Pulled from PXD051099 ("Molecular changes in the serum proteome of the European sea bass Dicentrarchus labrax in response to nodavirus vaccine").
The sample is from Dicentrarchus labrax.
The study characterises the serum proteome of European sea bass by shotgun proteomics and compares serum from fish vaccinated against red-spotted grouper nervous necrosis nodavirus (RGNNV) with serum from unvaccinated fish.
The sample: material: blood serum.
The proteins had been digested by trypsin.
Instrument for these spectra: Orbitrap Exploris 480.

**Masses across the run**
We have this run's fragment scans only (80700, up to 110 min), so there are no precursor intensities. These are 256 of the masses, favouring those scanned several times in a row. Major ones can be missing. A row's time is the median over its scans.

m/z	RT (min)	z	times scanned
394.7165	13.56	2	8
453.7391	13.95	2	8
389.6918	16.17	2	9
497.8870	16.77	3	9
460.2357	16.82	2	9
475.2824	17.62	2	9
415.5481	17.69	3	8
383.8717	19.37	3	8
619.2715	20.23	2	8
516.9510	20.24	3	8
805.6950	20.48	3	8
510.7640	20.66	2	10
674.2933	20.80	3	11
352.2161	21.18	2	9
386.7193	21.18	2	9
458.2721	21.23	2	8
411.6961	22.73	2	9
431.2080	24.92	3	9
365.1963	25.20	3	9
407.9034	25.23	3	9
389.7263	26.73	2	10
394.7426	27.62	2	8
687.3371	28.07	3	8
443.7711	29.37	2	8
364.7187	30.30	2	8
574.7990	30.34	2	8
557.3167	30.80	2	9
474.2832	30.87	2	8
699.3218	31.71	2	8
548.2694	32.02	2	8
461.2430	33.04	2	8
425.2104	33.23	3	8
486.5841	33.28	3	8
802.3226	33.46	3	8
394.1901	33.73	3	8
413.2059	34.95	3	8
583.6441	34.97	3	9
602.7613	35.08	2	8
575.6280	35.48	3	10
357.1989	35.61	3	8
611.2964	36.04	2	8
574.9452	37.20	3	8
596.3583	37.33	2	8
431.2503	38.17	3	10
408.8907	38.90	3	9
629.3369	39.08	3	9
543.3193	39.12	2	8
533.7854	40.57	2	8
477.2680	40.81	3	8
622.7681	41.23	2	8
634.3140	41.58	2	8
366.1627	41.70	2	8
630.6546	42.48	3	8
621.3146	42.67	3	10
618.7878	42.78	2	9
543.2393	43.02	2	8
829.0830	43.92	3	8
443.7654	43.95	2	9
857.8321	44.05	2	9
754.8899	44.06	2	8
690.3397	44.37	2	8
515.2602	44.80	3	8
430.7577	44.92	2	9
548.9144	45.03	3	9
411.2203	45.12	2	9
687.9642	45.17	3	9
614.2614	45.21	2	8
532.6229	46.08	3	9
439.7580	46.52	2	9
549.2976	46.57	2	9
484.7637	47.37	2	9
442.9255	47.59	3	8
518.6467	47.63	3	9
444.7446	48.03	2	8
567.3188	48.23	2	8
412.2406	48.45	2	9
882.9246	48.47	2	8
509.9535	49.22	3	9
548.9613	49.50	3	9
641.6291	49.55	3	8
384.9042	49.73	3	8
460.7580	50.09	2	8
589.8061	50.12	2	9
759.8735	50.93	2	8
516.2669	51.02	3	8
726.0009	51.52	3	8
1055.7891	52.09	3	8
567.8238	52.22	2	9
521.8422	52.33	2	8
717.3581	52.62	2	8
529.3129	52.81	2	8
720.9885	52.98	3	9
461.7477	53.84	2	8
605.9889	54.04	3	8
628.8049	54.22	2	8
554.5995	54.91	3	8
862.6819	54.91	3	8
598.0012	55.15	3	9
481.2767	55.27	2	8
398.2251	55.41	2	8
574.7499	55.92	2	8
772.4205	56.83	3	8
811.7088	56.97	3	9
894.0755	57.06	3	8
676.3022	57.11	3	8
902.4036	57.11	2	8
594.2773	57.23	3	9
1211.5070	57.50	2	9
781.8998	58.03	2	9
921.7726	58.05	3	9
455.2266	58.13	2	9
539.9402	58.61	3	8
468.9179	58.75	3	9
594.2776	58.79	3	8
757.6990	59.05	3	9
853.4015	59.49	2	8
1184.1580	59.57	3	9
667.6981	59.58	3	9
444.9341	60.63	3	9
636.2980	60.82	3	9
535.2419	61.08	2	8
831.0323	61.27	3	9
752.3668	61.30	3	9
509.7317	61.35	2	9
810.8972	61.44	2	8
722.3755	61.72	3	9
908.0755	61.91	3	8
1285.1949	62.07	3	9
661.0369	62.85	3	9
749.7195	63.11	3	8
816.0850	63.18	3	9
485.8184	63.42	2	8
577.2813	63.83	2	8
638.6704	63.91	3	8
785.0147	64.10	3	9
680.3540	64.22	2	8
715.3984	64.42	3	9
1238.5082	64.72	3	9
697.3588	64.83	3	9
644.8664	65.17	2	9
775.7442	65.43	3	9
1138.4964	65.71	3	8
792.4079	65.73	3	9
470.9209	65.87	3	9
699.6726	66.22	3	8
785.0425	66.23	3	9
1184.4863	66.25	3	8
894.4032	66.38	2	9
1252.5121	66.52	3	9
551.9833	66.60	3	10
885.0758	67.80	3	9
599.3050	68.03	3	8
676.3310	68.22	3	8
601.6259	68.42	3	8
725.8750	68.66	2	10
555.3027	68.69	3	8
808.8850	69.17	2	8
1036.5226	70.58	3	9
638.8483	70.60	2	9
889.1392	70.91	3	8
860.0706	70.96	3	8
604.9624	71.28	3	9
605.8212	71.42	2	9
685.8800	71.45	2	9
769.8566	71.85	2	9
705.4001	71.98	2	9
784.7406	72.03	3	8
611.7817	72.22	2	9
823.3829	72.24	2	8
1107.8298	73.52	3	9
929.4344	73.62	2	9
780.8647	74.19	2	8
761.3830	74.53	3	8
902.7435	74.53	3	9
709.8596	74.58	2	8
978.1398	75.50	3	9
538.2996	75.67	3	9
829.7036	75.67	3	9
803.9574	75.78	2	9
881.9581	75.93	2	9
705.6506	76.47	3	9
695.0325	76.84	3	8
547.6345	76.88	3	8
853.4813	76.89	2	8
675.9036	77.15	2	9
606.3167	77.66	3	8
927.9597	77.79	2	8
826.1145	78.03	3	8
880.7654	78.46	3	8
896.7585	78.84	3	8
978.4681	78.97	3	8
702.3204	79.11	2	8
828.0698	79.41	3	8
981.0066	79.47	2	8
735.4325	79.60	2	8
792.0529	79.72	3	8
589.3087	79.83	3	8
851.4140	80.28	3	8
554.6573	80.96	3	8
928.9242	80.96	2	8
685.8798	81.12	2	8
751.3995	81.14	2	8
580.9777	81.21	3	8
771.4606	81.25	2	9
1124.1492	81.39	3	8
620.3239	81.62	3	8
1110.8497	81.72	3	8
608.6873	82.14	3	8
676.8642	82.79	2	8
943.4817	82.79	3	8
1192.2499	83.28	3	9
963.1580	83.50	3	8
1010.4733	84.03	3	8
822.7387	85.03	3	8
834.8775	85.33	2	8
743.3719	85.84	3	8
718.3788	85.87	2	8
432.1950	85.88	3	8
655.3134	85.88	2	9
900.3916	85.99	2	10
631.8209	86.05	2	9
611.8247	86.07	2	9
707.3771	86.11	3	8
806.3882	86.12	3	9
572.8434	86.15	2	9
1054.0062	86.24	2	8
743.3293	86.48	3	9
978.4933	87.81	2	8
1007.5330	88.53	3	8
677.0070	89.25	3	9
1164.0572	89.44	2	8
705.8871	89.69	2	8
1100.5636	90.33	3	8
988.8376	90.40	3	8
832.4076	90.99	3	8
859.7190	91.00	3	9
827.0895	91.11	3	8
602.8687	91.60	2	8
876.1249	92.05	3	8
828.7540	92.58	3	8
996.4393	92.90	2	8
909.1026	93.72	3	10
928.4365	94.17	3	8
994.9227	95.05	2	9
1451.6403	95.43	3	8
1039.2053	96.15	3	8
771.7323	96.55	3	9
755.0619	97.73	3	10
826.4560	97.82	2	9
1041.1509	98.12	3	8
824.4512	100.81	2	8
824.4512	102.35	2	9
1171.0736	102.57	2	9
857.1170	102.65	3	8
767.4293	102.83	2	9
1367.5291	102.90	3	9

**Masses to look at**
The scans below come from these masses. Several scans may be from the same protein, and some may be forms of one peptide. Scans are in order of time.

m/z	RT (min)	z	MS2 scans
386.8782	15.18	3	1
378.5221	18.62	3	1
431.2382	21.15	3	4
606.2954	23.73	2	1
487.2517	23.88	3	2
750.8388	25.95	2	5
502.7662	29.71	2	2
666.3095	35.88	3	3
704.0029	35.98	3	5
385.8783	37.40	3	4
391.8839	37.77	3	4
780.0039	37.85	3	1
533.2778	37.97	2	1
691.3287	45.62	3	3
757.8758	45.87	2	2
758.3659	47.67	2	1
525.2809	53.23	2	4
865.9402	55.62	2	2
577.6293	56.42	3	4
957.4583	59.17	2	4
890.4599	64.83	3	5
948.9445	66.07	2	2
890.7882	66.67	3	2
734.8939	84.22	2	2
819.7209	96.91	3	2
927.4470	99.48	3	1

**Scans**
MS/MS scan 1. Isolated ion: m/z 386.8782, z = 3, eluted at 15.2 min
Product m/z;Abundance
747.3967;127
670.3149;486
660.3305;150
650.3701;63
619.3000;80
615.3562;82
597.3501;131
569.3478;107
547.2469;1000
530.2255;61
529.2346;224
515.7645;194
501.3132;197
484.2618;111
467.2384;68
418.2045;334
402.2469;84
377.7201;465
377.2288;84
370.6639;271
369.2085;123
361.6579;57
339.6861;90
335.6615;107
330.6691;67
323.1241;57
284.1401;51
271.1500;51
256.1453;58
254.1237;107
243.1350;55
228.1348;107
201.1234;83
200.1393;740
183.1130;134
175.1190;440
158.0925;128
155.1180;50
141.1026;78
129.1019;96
Best hit: KPWKQC(+57.02)GVR (confident)
Fragment assignments: y1 = 175.1190 | y8 2+ = 515.7645 | y1-NH3 = 158.0925 | y6 = 747.3967 | y5 = 619.3000 | y7 2+ = 467.2384 | b5-H2O = 650.3701

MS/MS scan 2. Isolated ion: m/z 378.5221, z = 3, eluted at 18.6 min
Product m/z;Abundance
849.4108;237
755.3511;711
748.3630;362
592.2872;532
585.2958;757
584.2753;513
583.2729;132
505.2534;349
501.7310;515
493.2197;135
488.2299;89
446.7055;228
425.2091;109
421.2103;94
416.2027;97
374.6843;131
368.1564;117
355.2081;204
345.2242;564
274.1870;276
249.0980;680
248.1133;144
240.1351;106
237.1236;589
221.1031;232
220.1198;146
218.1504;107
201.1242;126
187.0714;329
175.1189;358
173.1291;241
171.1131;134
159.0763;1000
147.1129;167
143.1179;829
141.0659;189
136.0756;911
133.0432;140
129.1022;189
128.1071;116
Best hit: LQHYSC(+57.02)AVR (confident)
Fragment assignments: Imm-Y = 136.0756 | y6 = 755.3511 | y3 = 345.2242 | y5 = 592.2872 | y8-H2O 2+ = 501.7310 | y1 = 175.1189 | y4 = 505.2534 | y2 = 274.1870 | y7 2+ = 446.7055 | Imm-C(cam) = 133.0432 | y4-NH3 = 488.2299

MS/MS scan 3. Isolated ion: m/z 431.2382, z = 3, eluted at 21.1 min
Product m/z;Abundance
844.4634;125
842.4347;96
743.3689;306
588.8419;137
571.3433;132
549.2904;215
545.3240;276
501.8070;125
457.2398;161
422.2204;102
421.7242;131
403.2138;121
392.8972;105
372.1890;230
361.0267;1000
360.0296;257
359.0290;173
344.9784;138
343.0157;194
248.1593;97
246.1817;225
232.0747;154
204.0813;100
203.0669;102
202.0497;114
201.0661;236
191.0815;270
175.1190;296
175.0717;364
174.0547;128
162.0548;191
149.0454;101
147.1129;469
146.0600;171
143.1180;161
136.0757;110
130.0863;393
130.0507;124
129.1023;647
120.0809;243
Best hit: DSSFRKPVEVK (confident)
Fragment assignments: y1-H2O = 129.1023 | y1 = 147.1129 | y1-NH3 = 130.0863 | a2 = 175.0717 | y9 2+ = 545.3240 | Imm-F = 120.0809 | y2 = 246.1817 | y10 2+ = 588.8419 | y5 = 571.3433 | y8 2+ = 501.8070 | y10 3+ = 392.8972 | b2 = 203.0669

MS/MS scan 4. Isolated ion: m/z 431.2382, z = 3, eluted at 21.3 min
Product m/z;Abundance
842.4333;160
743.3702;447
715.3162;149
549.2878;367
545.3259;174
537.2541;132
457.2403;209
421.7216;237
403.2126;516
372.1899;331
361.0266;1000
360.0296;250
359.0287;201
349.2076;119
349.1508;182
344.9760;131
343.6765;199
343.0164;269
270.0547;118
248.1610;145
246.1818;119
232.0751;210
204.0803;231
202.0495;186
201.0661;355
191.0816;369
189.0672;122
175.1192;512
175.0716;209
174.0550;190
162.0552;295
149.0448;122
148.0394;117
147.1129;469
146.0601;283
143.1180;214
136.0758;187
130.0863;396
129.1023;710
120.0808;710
The same precursor as scan 3 and at about the same time. Recurring here: scan 3's y1, y2 and y9 2+.
Best hit: DSSFRKPVEVK (fairly confident)
Fragment assignments: Imm-F = 120.0808 | y1-H2O = 129.1023 | y1 = 147.1129 | y1-NH3 = 130.0863 | a2 = 175.0716 | y9 2+ = 545.3259 | y2 = 246.1818

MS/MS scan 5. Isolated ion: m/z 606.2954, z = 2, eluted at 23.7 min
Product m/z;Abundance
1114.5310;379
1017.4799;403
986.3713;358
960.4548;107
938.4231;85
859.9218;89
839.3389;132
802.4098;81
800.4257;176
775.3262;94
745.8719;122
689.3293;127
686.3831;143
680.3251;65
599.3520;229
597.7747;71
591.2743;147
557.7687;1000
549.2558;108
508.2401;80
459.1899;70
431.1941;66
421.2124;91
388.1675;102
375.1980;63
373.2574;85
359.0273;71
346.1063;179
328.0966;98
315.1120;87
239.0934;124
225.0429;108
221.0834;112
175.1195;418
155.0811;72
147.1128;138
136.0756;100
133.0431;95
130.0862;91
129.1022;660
Best hit: PPGC(+57.02)NSPEVVR (confident)
Fragment assignments: y10 2+ = 557.7687 | y1 = 175.1195 | y9 = 1017.4799 | y10 = 1114.5310 | y5 = 599.3520 | y7 = 800.4257 | y6 = 686.3831 | b8 = 839.3389 | y10-NH3 2+ = 549.2558 | y8 = 960.4548 | Imm-C(cam) = 133.0431 | int. PGC(+57.02) = 315.1120 | y3 = 373.2574 | int. PG = 155.0811

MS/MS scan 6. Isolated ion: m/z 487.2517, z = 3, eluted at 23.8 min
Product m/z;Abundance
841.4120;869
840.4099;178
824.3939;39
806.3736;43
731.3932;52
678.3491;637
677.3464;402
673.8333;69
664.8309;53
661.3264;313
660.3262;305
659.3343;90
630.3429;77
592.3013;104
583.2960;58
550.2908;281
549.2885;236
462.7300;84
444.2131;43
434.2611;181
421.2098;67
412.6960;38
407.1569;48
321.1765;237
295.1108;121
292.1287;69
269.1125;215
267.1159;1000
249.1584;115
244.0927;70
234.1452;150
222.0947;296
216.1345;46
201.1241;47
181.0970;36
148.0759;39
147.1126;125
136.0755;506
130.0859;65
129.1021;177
Best hit: LYDLSHTPEKEK (fairly confident)
Fragment assignments: Imm-Y = 136.0755 | y1-H2O = 129.1021 | y1 = 147.1126 | a2 = 249.1584 | b5 = 592.3013 | y5 = 630.3429 | y11 2+ = 673.8333 | y1-NH3 = 130.0859 | y10-H2O 2+ = 583.2960 | y11-H2O 2+ = 664.8309 | y6 = 731.3932
Likely also present: MYQDLSSK [z=2] - y2 = 234.1452 | b2 = 295.1108 | y3 = 321.1765 | y4 = 434.2611 | y5 = 549.2885 | y6 = 677.3464 | y7 = 840.4099

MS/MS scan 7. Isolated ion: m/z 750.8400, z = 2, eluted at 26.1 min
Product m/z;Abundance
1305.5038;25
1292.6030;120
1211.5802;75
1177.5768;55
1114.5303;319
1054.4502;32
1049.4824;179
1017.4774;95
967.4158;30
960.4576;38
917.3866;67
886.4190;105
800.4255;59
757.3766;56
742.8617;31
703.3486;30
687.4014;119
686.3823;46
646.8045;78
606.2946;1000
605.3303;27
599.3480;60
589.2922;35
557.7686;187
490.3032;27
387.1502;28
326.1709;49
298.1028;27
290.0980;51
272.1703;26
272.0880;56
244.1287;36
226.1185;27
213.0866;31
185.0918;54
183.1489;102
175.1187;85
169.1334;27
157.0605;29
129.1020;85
Against scan 5, the neutral mass is about 289.09 Da heavier. The peaks in common include scan 5's y1, y5, y6, y7, y8, y9, y10 and y10 2+.
Best hit: SSDPPGC(+57.02)NSPEVVR (confident)
Fragment assignments: y11 2+ = 606.2946 | y10 = 1114.5303 | y10 2+ = 557.7686 | y9 = 1017.4774 | y1 = 175.1187 | y11 = 1211.5802 | y5 = 599.3480 | y7 = 800.4255 | b3-H2O = 272.0880 | int. SP = 185.0918 | b3 = 290.0980 | int. PEV = 326.1709 | y6 = 686.3823 | y8 = 960.4576 | int. DP = 213.0866 | b2-H2O = 157.0605 | b4 = 387.1502

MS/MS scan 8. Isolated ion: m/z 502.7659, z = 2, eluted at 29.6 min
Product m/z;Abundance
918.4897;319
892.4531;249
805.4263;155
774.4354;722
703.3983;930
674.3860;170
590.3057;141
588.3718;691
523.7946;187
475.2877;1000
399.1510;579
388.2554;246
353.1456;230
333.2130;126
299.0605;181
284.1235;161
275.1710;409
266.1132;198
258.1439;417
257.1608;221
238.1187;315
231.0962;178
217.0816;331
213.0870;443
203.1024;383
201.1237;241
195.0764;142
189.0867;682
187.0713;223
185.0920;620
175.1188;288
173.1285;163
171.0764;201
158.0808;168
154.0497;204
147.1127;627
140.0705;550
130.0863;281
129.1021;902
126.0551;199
Best hit: ETADLSLQK (confident)
Fragment assignments: y4 = 475.2877 | y6 = 703.3983 | y1-H2O = 129.1021 | y7 = 774.4354 | y5 = 588.3718 | y1 = 147.1127 | b4-H2O = 399.1510 | b2-H2O = 213.0870 | y2-NH3 = 258.1439 | y2 = 275.1710 | a2 = 203.1024 | y1-NH3 = 130.0863 | y3 = 388.2554 | int. LS = 201.1237 | int. AD = 187.0713 | y2-H2O = 257.1608 | b2 = 231.0962 | int. LS-CO = 173.1285 | b3-H2O = 284.1235

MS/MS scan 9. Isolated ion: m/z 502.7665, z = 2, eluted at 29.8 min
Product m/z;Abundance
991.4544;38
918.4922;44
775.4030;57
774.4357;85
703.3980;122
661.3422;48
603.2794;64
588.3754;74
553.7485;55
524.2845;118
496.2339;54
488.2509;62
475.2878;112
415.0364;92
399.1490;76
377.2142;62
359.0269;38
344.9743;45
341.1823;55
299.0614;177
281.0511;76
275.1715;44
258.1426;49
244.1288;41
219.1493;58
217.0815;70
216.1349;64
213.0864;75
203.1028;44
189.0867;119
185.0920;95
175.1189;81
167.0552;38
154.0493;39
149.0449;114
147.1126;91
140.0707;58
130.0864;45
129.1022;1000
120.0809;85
The same precursor as scan 8 and at about the same time. The peaks in common include scan 8's y1, y2, y4, y5, y6 and y7.
Best hit: ETADLSLQK (confident)
Fragment assignments: y1-H2O = 129.1022 | y6 = 703.3980 | y4 = 475.2878 | y1 = 147.1126 | y7 = 774.4357 | b4-H2O = 399.1490 | b2-H2O = 213.0864 | y5 = 588.3754 | y2-NH3 = 258.1426 | y1-NH3 = 130.0864 | a2 = 203.1028 | y2 = 275.1715

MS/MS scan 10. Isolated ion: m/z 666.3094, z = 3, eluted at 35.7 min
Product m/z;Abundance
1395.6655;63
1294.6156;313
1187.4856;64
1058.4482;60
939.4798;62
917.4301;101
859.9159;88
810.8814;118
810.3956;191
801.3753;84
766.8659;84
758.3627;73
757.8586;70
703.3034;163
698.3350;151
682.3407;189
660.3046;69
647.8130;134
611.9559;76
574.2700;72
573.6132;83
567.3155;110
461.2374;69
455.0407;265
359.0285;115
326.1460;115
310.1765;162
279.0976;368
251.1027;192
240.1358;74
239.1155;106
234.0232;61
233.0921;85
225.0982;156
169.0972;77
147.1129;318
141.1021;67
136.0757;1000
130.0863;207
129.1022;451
Best hit: YDVSHTPEEEKDGSLYK (confident)
Fragment assignments: Imm-Y = 136.0757 | y1-H2O = 129.1022 | b2 = 279.0976 | y1 = 147.1129 | y11 = 1294.6156 | y1-NH3 = 130.0863 | a2 = 251.1027 | y6 = 682.3407 | b6 = 703.3034 | y2 = 310.1765 | int. SH = 225.0982 | y12 2+ = 698.3350 | y11 2+ = 647.8130 | int. SHT = 326.1460 | y5 = 567.3155 | int. HT = 239.1155 | y16 2+ = 917.4301 | y15 2+ = 859.9159 | y14-H2O 2+ = 801.3753 | y13 2+ = 766.8659 | y15 3+ = 573.6132 | y16 3+ = 611.9559 | y13-H2O 2+ isotope = 758.3627 | y13-H2O 2+ = 757.8586 | y8-H2O 2+ = 461.2374 | precursor-H2O 3+ = 660.3046 | b10 = 1187.4856 | y12 = 1395.6655 | y8 = 939.4798 | b9 = 1058.4482

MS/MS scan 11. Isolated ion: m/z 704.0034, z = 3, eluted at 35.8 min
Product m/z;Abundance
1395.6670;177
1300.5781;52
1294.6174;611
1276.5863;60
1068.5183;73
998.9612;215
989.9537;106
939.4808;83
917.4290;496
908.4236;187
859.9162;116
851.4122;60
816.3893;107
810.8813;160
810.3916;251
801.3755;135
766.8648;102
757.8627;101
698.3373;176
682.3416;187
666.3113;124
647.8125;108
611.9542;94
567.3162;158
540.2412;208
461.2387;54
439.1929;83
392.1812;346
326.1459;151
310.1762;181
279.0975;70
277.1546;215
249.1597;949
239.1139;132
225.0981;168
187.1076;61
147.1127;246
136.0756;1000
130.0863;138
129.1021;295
Against scan 10, this peptide measures about 113.08 Da heavier. Recurring here: that scan's y11, y11 2+, y12, y12 2+, y13 2+, y15 2+, y16 2+ and y16 3+. Shifted by that mass: scan 10's b2 to 392.1812 (b3 here), b6 to 816.3893 (b7 here), b10 to 1300.5781 (b11 here).
Best hit: LYDVSHTPEEEKDGSLYK (confident)
Fragment assignments: Imm-Y = 136.0756 | a2 = 249.1597 | y11 = 1294.6174 | y16 2+ = 917.4290 | b3 = 392.1812 | y1-H2O = 129.1021 | y1 = 147.1127 | y17 2+ = 998.9612 | b2 = 277.1546 | y6 = 682.3416 | y16-H2O 2+ = 908.4236 | y2 = 310.1762 | y12 = 1395.6670 | y12 2+ = 698.3373 | int. SH = 225.0981 | y5 = 567.3162 | int. SHT = 326.1459 | y1-NH3 = 130.0863 | y14-H2O 2+ = 801.3755 | int. HT = 239.1139 | y17 3+ = 666.3113 | y15 2+ = 859.9162 | y11 2+ = 647.8125 | b7 = 816.3893 | y17-H2O 2+ = 989.9537 | y13 2+ = 766.8648 | y13-H2O 2+ = 757.8627 | y16 3+ = 611.9542 | y8 = 939.4808 | int. DVSH = 439.1929 | y9 = 1068.5183 | int. YD = 279.0975 | int. VS = 187.1076 | y8-H2O 2+ = 461.2387 | b11 = 1300.5781

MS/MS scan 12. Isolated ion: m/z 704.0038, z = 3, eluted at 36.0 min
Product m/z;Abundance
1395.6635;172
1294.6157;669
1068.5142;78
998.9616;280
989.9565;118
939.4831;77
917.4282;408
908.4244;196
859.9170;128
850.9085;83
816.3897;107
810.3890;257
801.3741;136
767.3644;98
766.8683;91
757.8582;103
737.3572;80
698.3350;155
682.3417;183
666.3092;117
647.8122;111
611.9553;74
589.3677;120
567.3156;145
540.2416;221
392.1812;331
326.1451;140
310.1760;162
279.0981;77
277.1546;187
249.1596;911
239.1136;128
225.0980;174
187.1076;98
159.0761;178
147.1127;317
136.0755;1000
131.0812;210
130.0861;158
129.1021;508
The same precursor as scan 11 and at about the same time. The peaks in common include scan 11's y12, y12 2+, y13 2+, y15 2+, y16 2+, y16 3+, y17 2+ and y17 3+.
Best hit: LYDVSHTPEEEKDGSLYK (confident)
Fragment assignments: Imm-Y = 136.0755 | a2 = 249.1596 | y11 = 1294.6157 | y1-H2O = 129.1021 | y16 2+ = 917.4282 | b3 = 392.1812 | y1 = 147.1127 | y17 2+ = 998.9616 | y14 2+ = 810.3890 | y16-H2O 2+ = 908.4244 | b2 = 277.1546 | y6 = 682.3417 | int. SH = 225.0980 | y12 = 1395.6635 | y2 = 310.1760 | y1-NH3 = 130.0861 | y12 2+ = 698.3350 | y5 = 567.3156 | int. SHT = 326.1451 | y14-H2O 2+ = 801.3741 | int. HT = 239.1136 | y15 2+ = 859.9170 | y17-H2O 2+ = 989.9565 | y17 3+ = 666.3092 | y11 2+ = 647.8122 | b7 = 816.3897 | y13-H2O 2+ = 757.8582 | int. VS = 187.1076 | y13 2+ isotope = 767.3644 | y13 2+ = 766.8683 | y15-H2O 2+ = 850.9085 | y9 = 1068.5142 | int. YD = 279.0981 | y8 = 939.4831 | y16 3+ = 611.9553

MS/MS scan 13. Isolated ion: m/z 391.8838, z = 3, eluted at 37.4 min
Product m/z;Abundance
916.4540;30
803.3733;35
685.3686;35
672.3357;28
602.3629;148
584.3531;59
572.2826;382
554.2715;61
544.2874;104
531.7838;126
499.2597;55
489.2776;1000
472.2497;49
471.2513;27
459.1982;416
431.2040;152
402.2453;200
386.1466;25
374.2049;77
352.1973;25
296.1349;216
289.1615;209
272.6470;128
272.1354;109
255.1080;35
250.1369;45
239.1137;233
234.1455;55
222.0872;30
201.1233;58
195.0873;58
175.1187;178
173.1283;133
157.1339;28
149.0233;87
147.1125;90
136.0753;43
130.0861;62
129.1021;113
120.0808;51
Best hit: THGYILSLNR (confident)
Fragment assignments: y4 = 489.2776 | b4 = 459.1982 | b5 = 572.2826 | b2 = 239.1137 | b3 = 296.1349 | y2 = 289.1615 | y3 = 402.2453 | y1 = 175.1187 | a4 = 431.2040 | y5 = 602.3629 | int. LS-CO = 173.1283 | y2-NH3 = 272.1354 | a5 = 544.2874 | b5-H2O = 554.2715 | y5-H2O = 584.3531 | int. HG = 195.0873 | int. LS = 201.1233 | y4-NH3 = 472.2497 | Imm-Y = 136.0753 | b6 = 685.3686

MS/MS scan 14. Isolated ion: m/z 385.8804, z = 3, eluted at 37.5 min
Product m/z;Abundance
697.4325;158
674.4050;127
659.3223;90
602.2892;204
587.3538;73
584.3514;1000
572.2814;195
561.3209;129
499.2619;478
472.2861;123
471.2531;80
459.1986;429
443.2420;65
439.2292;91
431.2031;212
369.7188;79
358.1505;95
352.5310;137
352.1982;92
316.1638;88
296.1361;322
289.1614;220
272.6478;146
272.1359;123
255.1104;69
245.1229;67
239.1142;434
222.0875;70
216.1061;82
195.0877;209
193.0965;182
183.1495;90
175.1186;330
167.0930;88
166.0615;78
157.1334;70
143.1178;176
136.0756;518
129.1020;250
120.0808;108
Against scan 13, this peptide measures about 18.01 Da lighter. Recurring here: scan 13's b2, b3, b4, b5, y1 and y2. Moved by the same mass: that scan's y5 to 584.3514.
Best hit: THGYILS(-18.01)LNR (fairly confident)
Fragment assignments: y5 = 584.3514 | Imm-Y = 136.0756 | b2 = 239.1142 | b4 = 459.1986 | y1 = 175.1186 | b3 = 296.1361 | y2 = 289.1614 | a4 = 431.2031 | int. HG = 195.0877 | b5 = 572.2814 | y6 = 697.4325 | y2-NH3 = 272.1359 | int. HGY = 358.1505 | y9 3+ = 352.1982 | int. HG-CO = 167.0930

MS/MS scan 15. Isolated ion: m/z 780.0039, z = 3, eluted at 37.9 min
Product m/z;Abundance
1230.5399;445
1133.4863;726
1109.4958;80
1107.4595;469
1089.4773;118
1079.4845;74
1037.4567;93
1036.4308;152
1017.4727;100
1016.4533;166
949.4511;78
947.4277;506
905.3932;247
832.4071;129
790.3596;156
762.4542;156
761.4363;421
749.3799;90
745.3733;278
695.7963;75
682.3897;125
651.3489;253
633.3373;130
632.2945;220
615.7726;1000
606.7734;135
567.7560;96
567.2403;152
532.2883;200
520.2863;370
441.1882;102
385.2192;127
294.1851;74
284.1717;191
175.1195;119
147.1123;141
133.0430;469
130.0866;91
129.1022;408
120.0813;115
Best hit: KTDASELSDC(+57.02)PPMDC(+57.02)QFAHK picked at isotope +1 (confident)
Fragment assignments: y10 2+ = 615.7726 | y9 = 1133.4863 | b9 = 947.4277 | Imm-C(cam) = 133.0430 | b10 = 1107.4595 | y10 = 1230.5399 | y1-H2O = 129.1022 | b7 = 745.3733 | y7 = 905.3932 | b6 = 632.2945 | y2 = 284.1717 | y6 = 790.3596 | y8 = 1036.4308 | y9 2+ = 567.2403 | y1 = 147.1123 | y10-H2O 2+ = 606.7734 | b8 = 832.4071 | Imm-F = 120.0813 | y1-NH3 = 130.0866 | y11 2+ = 695.7963

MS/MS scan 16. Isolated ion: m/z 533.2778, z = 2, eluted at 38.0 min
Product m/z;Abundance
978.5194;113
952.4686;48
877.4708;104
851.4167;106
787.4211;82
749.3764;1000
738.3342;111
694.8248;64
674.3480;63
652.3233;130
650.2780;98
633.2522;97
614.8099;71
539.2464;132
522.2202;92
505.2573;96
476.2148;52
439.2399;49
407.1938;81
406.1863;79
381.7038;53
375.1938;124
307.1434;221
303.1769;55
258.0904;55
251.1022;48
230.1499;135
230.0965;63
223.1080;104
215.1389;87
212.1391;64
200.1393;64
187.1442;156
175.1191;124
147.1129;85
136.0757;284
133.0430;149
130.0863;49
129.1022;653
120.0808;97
Best hit: LTIDVM(+15.99)ETK (fairly confident)
Fragment assignments: y1-H2O = 129.1022 | a2 = 187.1442 | y2-H2O = 230.1499 | y6 = 738.3342 | y7 = 851.4167 | b2 = 215.1389 | y1 = 147.1129 | y7-CH4SO = 787.4211 | y1-NH3 = 130.0863 | y8 = 952.4686

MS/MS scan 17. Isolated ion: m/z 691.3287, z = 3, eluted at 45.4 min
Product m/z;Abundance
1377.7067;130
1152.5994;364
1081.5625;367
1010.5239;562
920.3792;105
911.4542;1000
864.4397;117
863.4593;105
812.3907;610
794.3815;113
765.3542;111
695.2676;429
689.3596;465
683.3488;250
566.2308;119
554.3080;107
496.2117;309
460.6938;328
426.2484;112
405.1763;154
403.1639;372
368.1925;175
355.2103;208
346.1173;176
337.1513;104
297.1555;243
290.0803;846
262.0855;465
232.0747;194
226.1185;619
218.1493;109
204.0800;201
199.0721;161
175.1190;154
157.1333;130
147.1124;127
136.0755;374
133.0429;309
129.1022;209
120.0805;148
Best hit: C(+57.02)EIYEPQAAVVEEQAHAK (confident)
Fragment assignments: y8 = 911.4542 | b2 = 290.0803 | int. PQ = 226.1185 | y7 = 812.3907 | y9 = 1010.5239 | a2 = 262.0855 | y13 2+ = 689.3596 | b5 = 695.2676 | Imm-Y = 136.0755 | b3 = 403.1639 | y10 = 1081.5625 | y11 = 1152.5994 | a1 = 133.0429 | y6 = 683.3488 | int. PQA = 297.1555 | y1-H2O = 129.1022 | y3 = 355.2103 | int. PQAA = 368.1925 | y13 = 1377.7067 | y1 = 147.1124 | b4 = 566.2308 | y7-H2O = 794.3815 | y4 = 426.2484 | y2 = 218.1493 | y5 = 554.3080 | b7 = 920.3792

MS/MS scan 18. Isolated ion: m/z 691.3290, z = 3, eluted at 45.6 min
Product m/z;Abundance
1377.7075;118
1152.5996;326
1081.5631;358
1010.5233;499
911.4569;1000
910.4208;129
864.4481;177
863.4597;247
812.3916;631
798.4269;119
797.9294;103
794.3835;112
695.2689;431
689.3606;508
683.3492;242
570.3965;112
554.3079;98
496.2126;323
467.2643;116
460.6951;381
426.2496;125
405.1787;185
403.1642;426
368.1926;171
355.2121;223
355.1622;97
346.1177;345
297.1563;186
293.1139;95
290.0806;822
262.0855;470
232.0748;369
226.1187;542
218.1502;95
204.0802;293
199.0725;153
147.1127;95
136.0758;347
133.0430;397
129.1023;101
Same precursor as scan 17 and at about the same time. The peaks in common include scan 17's y6, y7, y8, y9, y10, y11, y13 and y13 2+.
Best hit: C(+57.02)EIYEPQAAVVEEQAHAK (confident)
Fragment assignments: y8 = 911.4569 | b2 = 290.0806 | y7 = 812.3916 | int. PQ = 226.1187 | y13 2+ = 689.3606 | y9 = 1010.5233 | a2 = 262.0855 | b5 = 695.2689 | b3 = 403.1642 | a1 = 133.0430 | y10 = 1081.5631 | Imm-Y = 136.0758 | y11 = 1152.5996 | y6 = 683.3492 | y3 = 355.2121 | int. PQA = 297.1563 | int. PQAA = 368.1926 | y4 = 426.2496 | y13 = 1377.7075 | int. PQAAV = 467.2643 | y7-H2O = 794.3835 | y1-H2O = 129.1023 | y5 = 554.3079 | int. EPQ = 355.1622 | y1 = 147.1127 | y2 = 218.1502 | int. YE = 293.1139

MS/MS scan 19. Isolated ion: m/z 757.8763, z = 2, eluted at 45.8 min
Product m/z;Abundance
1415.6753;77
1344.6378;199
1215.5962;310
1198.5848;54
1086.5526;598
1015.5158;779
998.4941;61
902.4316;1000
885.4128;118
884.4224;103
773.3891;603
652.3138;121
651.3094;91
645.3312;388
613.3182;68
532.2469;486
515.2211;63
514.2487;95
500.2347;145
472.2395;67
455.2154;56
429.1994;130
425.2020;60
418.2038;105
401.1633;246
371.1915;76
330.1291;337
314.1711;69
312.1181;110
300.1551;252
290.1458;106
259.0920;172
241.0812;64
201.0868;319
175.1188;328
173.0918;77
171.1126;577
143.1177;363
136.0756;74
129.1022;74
Best hit: VAEEALEQINQDR (confident)
Fragment assignments: y7 = 902.4316 | y8 = 1015.5158 | y6 = 773.3891 | y9 = 1086.5526 | b2 = 171.1126 | y4 = 532.2469 | y5 = 645.3312 | a2 = 143.1177 | int. AEE = 330.1291 | y1 = 175.1188 | int. AE = 201.0868 | y10 = 1215.5962 | b3 = 300.1551 | int. AEEA = 401.1633 | y11 = 1344.6378 | int. EE = 259.0920 | b5 = 500.2347 | b4 = 429.1994 | y7-NH3 = 885.4128 | int. AEE-H2O = 312.1181 | y2 = 290.1458 | y3 = 418.2038 | y7-H2O = 884.4224 | int. AE-CO = 173.0918 | y12 = 1415.6753 | int. LEQ = 371.1915 | int. EAL = 314.1711 | b6 = 613.3182 | a5 = 472.2395 | int. EE-H2O = 241.0812 | y4-NH3 = 515.2211 | y8-NH3 = 998.4941

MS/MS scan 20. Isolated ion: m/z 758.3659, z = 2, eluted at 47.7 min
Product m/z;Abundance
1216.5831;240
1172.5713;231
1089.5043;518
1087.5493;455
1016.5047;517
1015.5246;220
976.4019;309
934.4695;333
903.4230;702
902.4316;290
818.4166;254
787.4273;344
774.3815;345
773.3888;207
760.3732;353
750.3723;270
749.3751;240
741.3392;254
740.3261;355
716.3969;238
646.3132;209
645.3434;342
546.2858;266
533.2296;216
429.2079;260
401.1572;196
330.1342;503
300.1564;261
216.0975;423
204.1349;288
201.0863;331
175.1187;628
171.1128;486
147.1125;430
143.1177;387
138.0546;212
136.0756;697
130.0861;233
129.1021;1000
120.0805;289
Best hit: VAEEALEQIN(+0.98)QDR (tentative) or VAEEALEQINQ(+0.98)DR (tentative)
The fragments leave the site open.
Fragment assignments (best match): y7 = 903.4230 | y1 = 175.1187 | y8 = 1016.5047 | b2 = 171.1128 | y9 = 1087.5493 | a2 = 143.1177 | y6 = 774.3815 | b3 = 300.1564 | precursor-H2O 2+ = 749.3751 | y10 = 1216.5831 | y4 = 533.2296 | y5 = 646.3132

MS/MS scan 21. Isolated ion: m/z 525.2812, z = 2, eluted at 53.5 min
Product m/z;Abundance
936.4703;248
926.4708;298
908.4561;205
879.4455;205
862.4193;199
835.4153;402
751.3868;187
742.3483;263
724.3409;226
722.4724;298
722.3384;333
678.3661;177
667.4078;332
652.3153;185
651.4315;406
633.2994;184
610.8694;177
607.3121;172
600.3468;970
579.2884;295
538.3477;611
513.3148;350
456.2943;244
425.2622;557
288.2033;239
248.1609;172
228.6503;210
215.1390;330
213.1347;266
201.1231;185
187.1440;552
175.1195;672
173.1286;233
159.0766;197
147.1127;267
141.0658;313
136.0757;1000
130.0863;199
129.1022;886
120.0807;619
Compared with scan 16, the neutral mass is about 15.99 Da lighter. The peaks in common include scan 16's b2 and y1. Shifted by that mass: that scan's y6 to 722.3384, y7 to 835.4153, y8 to 936.4703.
Best hit: LTIDVMETK (confident)
Fragment assignments: y1-H2O = 129.1022 | a2 = 187.1440 | y7 = 835.4153 | y6 = 722.3384 | b2 = 215.1390 | y1 = 147.1127 | y8 = 936.4703 | y1-NH3 = 130.0863 | y2 = 248.1609 | y5 = 607.3121

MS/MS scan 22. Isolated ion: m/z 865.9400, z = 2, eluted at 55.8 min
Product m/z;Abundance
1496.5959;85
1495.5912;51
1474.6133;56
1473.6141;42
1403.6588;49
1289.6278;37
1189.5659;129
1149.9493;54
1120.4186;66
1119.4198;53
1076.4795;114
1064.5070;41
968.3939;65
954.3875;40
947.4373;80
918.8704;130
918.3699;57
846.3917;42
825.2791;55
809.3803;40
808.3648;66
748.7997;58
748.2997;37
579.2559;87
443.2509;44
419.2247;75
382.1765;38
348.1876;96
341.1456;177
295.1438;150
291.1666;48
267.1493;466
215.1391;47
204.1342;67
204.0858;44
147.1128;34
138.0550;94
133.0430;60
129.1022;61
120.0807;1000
Best hit: LTIDVLETSC(+57.02)HVTSR (fairly confident)
Fragment assignments: y10 = 1189.5659 | y9 = 1076.4795 | y8 = 947.4373 | Imm-C(cam) = 133.0430 | y12 = 1403.6588 | b2 = 215.1391 | b4 = 443.2509 | y7 = 846.3917

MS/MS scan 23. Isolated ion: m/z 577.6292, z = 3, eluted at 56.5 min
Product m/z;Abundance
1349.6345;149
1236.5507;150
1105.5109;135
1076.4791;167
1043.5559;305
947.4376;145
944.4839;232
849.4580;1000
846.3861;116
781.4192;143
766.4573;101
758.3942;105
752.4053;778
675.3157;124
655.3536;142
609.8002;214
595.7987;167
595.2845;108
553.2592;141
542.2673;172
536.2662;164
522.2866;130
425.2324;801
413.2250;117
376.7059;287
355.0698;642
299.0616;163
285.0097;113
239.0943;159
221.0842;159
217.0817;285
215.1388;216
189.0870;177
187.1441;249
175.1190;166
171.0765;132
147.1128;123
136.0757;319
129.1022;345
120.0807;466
The same neutral mass as scan 22, at another charge. Recurring here: that scan's b2, y7, y8 and y9.
Best hit: LTIDVLETSC(+57.02)HVTSR (fairly confident)
Fragment assignments: a2 = 187.1441 | b2 = 215.1388 | y9 = 1076.4791 | y1 = 175.1190 | y8 = 947.4376 | y7 = 846.3861 | y10 2+ = 595.2845

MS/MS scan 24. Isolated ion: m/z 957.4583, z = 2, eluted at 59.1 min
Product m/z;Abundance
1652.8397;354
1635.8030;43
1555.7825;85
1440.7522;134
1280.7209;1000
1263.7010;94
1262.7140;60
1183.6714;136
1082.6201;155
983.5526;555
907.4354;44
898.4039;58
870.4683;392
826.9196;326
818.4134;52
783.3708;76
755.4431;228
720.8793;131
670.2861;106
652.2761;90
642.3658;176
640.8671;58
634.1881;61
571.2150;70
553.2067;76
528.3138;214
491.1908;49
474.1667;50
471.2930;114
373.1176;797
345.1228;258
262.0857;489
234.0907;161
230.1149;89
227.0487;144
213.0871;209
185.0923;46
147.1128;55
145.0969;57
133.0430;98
Best hit: TC(+57.02)PDC(+57.02)PTVIDLNGPQVK (confident)
Fragment assignments: y12 = 1280.7209 | int. C(+57.02)PD = 373.1176 | y9 = 983.5526 | b2 = 262.0857 | y8 = 870.4683 | y15 = 1652.8397 | y15 2+ = 826.9196 | y7 = 755.4431 | y5 = 528.3138 | int. PD = 213.0871 | a2 = 234.0907 | y10 = 1082.6201 | y11 = 1183.6714 | y13 = 1440.7522 | y13 2+ = 720.8793 | y4 = 471.2930 | int. PDC(+57.02)PTV = 670.2861 | Imm-C(cam) = 133.0430 | y12-NH3 = 1263.7010 | y14 = 1555.7825 | int. PDC(+57.02)PT = 571.2150 | y12-H2O = 1262.7140 | y12 2+ = 640.8671 | y1 = 147.1128 | y15-NH3 2+ = 818.4134 | b4 = 474.1667 | int. PD-CO = 185.0923 | y15-NH3 = 1635.8030

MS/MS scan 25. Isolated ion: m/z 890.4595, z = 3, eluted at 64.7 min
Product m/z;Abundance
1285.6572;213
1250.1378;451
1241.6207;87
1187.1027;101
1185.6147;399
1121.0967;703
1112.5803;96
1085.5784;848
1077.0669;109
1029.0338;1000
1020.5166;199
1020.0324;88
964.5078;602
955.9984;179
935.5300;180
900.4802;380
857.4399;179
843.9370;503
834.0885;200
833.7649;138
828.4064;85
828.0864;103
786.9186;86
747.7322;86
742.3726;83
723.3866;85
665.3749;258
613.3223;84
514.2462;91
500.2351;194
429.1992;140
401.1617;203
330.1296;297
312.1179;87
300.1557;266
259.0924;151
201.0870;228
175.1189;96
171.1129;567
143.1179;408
Compared with scan 19, the neutral mass is about 1154.62 Da heavier. Shared peaks include that scan's b2, b3, b4, b5, b6 and y1.
Best hit: VAEEALEQINQDRTHGYILSLNR (confident)
Fragment assignments: y17 2+ = 1029.0338 | y18 2+ = 1085.5784 | y19 2+ = 1121.0967 | y16 2+ = 964.5078 | b2 = 171.1129 | y14 2+ = 843.9370 | y21 2+ = 1250.1378 | a2 = 143.1179 | y20 2+ = 1185.6147 | y15 2+ = 900.4802 | int. AEE = 330.1296 | b3 = 300.1557 | y11 2+ = 665.3749 | int. AE = 201.0870 | y22 2+ = 1285.6572 | y17-NH3 2+ = 1020.5166 | b5 = 500.2351 | y8 = 935.5300 | y16-NH3 2+ = 955.9984 | y22 3+ = 857.4399 | int. EE = 259.0924 | b4 = 429.1992 | y21 3+ = 833.7649 | y18-NH3 2+ = 1077.0669 | y1 = 175.1189 | y19-NH3 2+ = 1112.5803 | y17-H2O 2+ = 1020.0324 | y21-NH3 2+ = 1241.6207 | int. AEE-H2O = 312.1179 | y13 2+ = 786.9186 | b6 = 613.3223 | b7 = 742.3726

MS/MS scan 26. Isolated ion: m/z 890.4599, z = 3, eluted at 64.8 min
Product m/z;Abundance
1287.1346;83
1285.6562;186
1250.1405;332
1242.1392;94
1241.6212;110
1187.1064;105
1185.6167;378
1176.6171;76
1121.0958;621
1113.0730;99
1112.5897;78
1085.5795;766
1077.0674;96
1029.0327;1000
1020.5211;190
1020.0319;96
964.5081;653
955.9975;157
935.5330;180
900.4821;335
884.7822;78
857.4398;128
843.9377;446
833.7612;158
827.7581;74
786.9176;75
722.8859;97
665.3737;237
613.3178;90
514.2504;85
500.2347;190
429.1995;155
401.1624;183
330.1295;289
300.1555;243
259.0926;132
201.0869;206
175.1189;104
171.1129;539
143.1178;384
Same precursor as scan 25 and at about the same time. The peaks in common include that scan's y17 2+, y18 2+, y19 2+, y20 2+, y21 2+, y21 3+, y22 2+ and y22 3+.
Best hit: VAEEALEQINQDRTHGYILSLNR (confident)
Fragment assignments: y17 2+ = 1029.0327 | y18 2+ = 1085.5795 | y16 2+ = 964.5081 | y19 2+ = 1121.0958 | b2 = 171.1129 | y14 2+ = 843.9377 | a2 = 143.1178 | y20 2+ = 1185.6167 | y15 2+ = 900.4821 | y21 2+ = 1250.1405 | int. AEE = 330.1295 | b3 = 300.1555 | y11 2+ = 665.3737 | int. AE = 201.0869 | y17-NH3 2+ = 1020.5211 | b5 = 500.2347 | y22 2+ = 1285.6562 | y8 = 935.5330 | y21 3+ = 833.7612 | y16-NH3 2+ = 955.9975 | b4 = 429.1995 | int. EE = 259.0926 | y22 3+ = 857.4398 | y21-NH3 2+ = 1241.6212 | y1 = 175.1189 | y12 2+ = 722.8859 | y17-H2O 2+ = 1020.0319 | y18-NH3 2+ = 1077.0674 | b6 = 613.3178 | precursor-NH3 3+ = 884.7822 | y19-NH3 2+ = 1112.5897 | y20-H2O 2+ = 1176.6171 | y13 2+ = 786.9176

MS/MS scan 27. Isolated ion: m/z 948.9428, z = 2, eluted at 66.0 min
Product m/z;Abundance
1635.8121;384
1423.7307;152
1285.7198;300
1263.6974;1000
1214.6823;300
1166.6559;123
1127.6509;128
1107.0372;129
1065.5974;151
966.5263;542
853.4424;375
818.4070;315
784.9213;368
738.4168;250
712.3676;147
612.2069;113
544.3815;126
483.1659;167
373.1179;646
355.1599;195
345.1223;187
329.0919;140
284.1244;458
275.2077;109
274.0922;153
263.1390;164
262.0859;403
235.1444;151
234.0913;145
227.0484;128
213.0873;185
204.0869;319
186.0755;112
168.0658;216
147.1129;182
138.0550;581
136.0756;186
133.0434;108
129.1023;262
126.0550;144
Best hit: TC(+57.02)PDC(+57.02)PTVIDLN(-17.03)GPQVK (tentative) or TC(+57.02)PDC(+57.02)PTVIDLNGPQ(-17.03)VK (doubtful)
The fragments leave the site open.
Fragment assignments (best match): y12 = 1263.6974 | int. C(+57.02)PD = 373.1179 | y9 = 966.5263 | b2 = 262.0859 | y15 = 1635.8121 | y8 = 853.4424 | y15 2+ = 818.4070 | y1-H2O = 129.1023 | y7 = 738.4168 | int. PD = 213.0873 | y1 = 147.1129 | y13 = 1423.7307 | y10 = 1065.5974 | y13 2+ = 712.3676 | a2 = 234.0913 | Imm-C(cam) = 133.0434

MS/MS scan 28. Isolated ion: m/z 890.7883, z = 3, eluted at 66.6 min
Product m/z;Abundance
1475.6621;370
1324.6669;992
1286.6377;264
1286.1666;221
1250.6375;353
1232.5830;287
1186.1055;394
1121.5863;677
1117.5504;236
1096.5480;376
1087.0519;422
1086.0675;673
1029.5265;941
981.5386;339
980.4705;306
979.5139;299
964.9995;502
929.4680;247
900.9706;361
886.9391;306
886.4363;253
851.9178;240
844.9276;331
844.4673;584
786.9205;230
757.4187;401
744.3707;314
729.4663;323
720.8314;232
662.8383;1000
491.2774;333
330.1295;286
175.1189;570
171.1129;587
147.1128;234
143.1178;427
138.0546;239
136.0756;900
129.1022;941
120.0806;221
Relative to scan 26, this peptide measures about 0.99 Da heavier. Shared peaks include that scan's b2, y1 and y13 2+. Moved by the same mass, divided by the ion's charge: scan 26's y15 2+ to 900.9706, y16 2+ to 964.9995, y17 2+ to 1029.5265, y18 2+ to 1086.0675, y19 2+ to 1121.5863.
Best hit: VAEEALEQIN(+0.98)QDRTHGYILSLNR (leaning) or VAEEALEQINQDRTHGYILSLN(+0.98)R (doubtful)
The fragments leave the site open.
Fragment assignments (best match): y17 2+ = 1029.5265 | Imm-Y = 136.0756 | y19 2+ = 1121.5863 | y18 2+ = 1086.0675 | b2 = 171.1129 | y1 = 175.1189 | y16 2+ = 964.9995 | a2 = 143.1178 | y20 2+ = 1186.1055 | y15 2+ = 900.9706 | y21 2+ = 1250.6375 | int. AEE = 330.1295 | y13 2+ = 786.9205 | y22 2+ = 1286.1666

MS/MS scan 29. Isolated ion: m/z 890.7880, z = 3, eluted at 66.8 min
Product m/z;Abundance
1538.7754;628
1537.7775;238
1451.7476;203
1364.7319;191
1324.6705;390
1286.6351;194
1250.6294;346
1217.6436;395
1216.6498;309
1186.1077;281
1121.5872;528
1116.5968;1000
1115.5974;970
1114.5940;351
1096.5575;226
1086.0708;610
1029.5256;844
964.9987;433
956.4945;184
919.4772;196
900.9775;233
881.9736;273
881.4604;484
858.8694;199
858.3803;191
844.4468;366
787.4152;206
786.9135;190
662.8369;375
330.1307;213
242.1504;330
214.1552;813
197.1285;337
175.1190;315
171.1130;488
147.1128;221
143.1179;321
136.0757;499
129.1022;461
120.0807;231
Best hit: VAEEALEQIN(+0.98)QDRTHGYILSLNR (tentative) or VAEEALEQINQDRTHGYILSLN(+0.98)R (doubtful) or VAEEALEQINQ(+0.98)DRTHGYILSLNR (doubtful)
The fragments leave the site open.
Fragment assignments (best match): y17 2+ = 1029.5256 | y18 2+ = 1086.0708 | y19 2+ = 1121.5872 | Imm-Y = 136.0757 | b2 = 171.1130 | y16 2+ = 964.9987 | y21 2+ = 1250.6294 | a2 = 143.1179 | y1 = 175.1190 | y20 2+ = 1186.1077 | y15 2+ = 900.9775 | int. AEE = 330.1307 | y13 2+ isotope = 787.4152 | y13 2+ = 786.9135 | y16-NH3 2+ = 956.4945

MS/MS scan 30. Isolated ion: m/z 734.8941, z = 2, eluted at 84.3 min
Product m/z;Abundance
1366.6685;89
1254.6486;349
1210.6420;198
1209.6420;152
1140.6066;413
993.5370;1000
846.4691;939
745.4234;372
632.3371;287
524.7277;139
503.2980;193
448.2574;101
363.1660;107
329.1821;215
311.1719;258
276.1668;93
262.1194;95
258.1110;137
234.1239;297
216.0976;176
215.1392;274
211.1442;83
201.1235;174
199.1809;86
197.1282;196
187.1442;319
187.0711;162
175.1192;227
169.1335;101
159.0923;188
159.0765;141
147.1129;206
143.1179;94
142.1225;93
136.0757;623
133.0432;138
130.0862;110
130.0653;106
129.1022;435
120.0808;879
Best hit: LTNFFTLENITR (confident)
Fragment assignments: y8 = 993.5370 | y7 = 846.4691 | Imm-F = 120.0808 | y9 = 1140.6066 | y6 = 745.4234 | y10 = 1254.6486 | a2 = 187.1442 | int. NF-CO = 234.1239 | y5 = 632.3371 | b2 = 215.1392 | b3-H2O = 311.1719 | y1 = 175.1192 | b3 = 329.1821 | b2-H2O = 197.1282 | y4 = 503.2980 | int. TN = 216.0976 | int. TNF = 363.1660 | int. NF = 262.1194 | y2 = 276.1668

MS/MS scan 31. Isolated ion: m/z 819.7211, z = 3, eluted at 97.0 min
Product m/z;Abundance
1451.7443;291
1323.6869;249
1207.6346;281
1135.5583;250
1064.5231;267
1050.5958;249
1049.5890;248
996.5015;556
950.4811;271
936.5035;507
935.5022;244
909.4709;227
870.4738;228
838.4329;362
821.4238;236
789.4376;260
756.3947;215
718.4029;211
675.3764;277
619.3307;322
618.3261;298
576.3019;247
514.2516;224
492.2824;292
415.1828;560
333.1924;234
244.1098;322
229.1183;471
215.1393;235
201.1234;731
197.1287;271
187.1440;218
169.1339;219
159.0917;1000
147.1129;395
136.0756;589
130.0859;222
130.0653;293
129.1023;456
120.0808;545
Best hit: DIADVPVYGEC(+57.02)EISAYVDSQVK (fairly confident)
Fragment assignments: a2 = 201.1234 | Imm-Y = 136.0756 | b4 = 415.1828 | y9 = 996.5015 | b2 = 229.1183 | y1-H2O = 129.1023 | y1 = 147.1129 | y7 = 838.4329 | y5 = 576.3019 | y8 = 909.4709 | b5 = 514.2516 | y1-NH3 = 130.0859

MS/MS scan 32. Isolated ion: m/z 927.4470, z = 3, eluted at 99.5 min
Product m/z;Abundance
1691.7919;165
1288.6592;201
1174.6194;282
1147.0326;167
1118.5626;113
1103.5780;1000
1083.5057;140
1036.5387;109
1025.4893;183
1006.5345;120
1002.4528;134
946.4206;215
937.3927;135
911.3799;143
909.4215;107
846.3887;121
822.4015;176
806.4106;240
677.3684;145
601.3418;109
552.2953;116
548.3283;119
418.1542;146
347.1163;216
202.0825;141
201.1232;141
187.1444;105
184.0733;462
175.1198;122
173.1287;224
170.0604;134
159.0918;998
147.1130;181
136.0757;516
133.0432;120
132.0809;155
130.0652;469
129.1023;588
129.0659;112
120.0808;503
Best hit: ASM(+15.99)QWVVGPSYFVEFTIVETVC(+57.02)SK (tentative)
Fragment assignments: Imm-W = 159.0918 | y1-H2O = 129.1023 | Imm-Y = 136.0757 | Imm-F = 120.0808 | y1 = 147.1130 | y7 = 822.4015 | Imm-C(cam) = 133.0432 | y9 = 1036.5387

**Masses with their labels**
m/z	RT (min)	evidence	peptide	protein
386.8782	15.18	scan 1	KPWKQC(+57.02)GVR	Cystatin fetuin-B-type domain-containing protein (A0A8C4H2J8)
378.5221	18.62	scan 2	LQHYSC(+57.02)AVR	a variant or close relative of Cystatin fetuin-B-type domain-containing protein (A0A8C4H2J8)
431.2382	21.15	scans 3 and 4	DSSFRKPVEVK	Cystatin fetuin-B-type domain-containing protein (A0A8C4H2J8)
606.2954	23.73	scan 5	PPGC(+57.02)NSPEVVR	a variant or close relative of Cystatin fetuin-B-type domain-containing protein (A0A8C4H2J8)
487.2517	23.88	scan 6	LYDLSHTPEKEK	a variant or close relative of Cystatin fetuin-B-type domain-containing protein (A0A8C4H2J8)
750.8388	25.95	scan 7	SSDPPGC(+57.02)NSPEVVR	a variant or close relative of Cystatin fetuin-B-type domain-containing protein (A0A8C4H2J8)
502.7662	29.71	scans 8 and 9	ETADLSLQK	Cystatin fetuin-B-type domain-containing protein (A0A8C4H2J8)
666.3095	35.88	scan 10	YDVSHTPEEEKDGSLYK	Cystatin fetuin-B-type domain-containing protein (A0A8C4H2J8)
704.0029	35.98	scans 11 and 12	LYDVSHTPEEEKDGSLYK	Cystatin fetuin-B-type domain-containing protein (A0A8C4H2J8)
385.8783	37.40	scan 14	THGYILS(-18.01)LNR	Cystatin fetuin-B-type domain-containing protein (A0A8C4H2J8)
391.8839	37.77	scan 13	THGYILSLNR	Cystatin fetuin-B-type domain-containing protein (A0A8C4H2J8)
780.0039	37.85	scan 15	KTDASELSDC(+57.02)PPMDC(+57.02)QFAHK picked at isotope +1	Cystatin fetuin-B-type domain-containing protein (A0A8C4H2J8)
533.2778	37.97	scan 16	LTIDVM(+15.99)ETK	a variant or close relative of Cystatin fetuin-B-type domain-containing protein (A0A8C4H2J8)
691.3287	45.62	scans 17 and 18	C(+57.02)EIYEPQAAVVEEQAHAK	Cystatin fetuin-B-type domain-containing protein (A0A8C4H2J8)
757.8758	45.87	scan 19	VAEEALEQINQDR	Cystatin fetuin-B-type domain-containing protein (A0A8C4H2J8)
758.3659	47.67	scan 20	VAEEALEQIN(+0.98)QDR (site uncertain)	Cystatin fetuin-B-type domain-containing protein (A0A8C4H2J8)
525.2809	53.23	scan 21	LTIDVMETK	a variant or close relative of Cystatin fetuin-B-type domain-containing protein (A0A8C4H2J8)
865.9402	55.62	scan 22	LTIDVLETSC(+57.02)HVTSR	Cystatin fetuin-B-type domain-containing protein (A0A8C4H2J8)
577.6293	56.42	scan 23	LTIDVLETSC(+57.02)HVTSR	Cystatin fetuin-B-type domain-containing protein (A0A8C4H2J8)
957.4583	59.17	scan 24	TC(+57.02)PDC(+57.02)PTVIDLNGPQVK	Cystatin fetuin-B-type domain-containing protein (A0A8C4H2J8)
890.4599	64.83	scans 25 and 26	VAEEALEQINQDRTHGYILSLNR	Cystatin fetuin-B-type domain-containing protein (A0A8C4H2J8)
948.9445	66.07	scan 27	TC(+57.02)PDC(+57.02)PTVIDLN(-17.03)GPQVK (only a guess)	Cystatin fetuin-B-type domain-containing protein (A0A8C4H2J8), if the peptide is right
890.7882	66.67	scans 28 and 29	VAEEALEQIN(+0.98)QDRTHGYILSLNR (site uncertain)	Cystatin fetuin-B-type domain-containing protein (A0A8C4H2J8)
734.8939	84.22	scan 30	LTNFFTLENITR	Cystatin fetuin-B-type domain-containing protein (A0A8C4H2J8)
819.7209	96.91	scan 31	DIADVPVYGEC(+57.02)EISAYVDSQVK	a variant or close relative of Cystatin fetuin-B-type domain-containing protein (A0A8C4H2J8)
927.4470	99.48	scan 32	ASM(+15.99)QWVVGPSYFVEFTIVETVC(+57.02)SK (uncertain)	Cystatin fetuin-B-type domain-containing protein (A0A8C4H2J8), if the peptide is right

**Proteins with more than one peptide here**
- Scans 1, 2, 3, 4, 5, 6, 7, 8, 9, 10, 11, 12, 13, 14, 15, 16, 17, 18, 19, 20, 21, 22, 23, 24, 25, 26, 28, 29, 30 and 31: 19 peptides of Cystatin fetuin-B-type domain-containing protein (A0A8C4H2J8) or of its close relatives. Scans 27 and 32 may belong here too.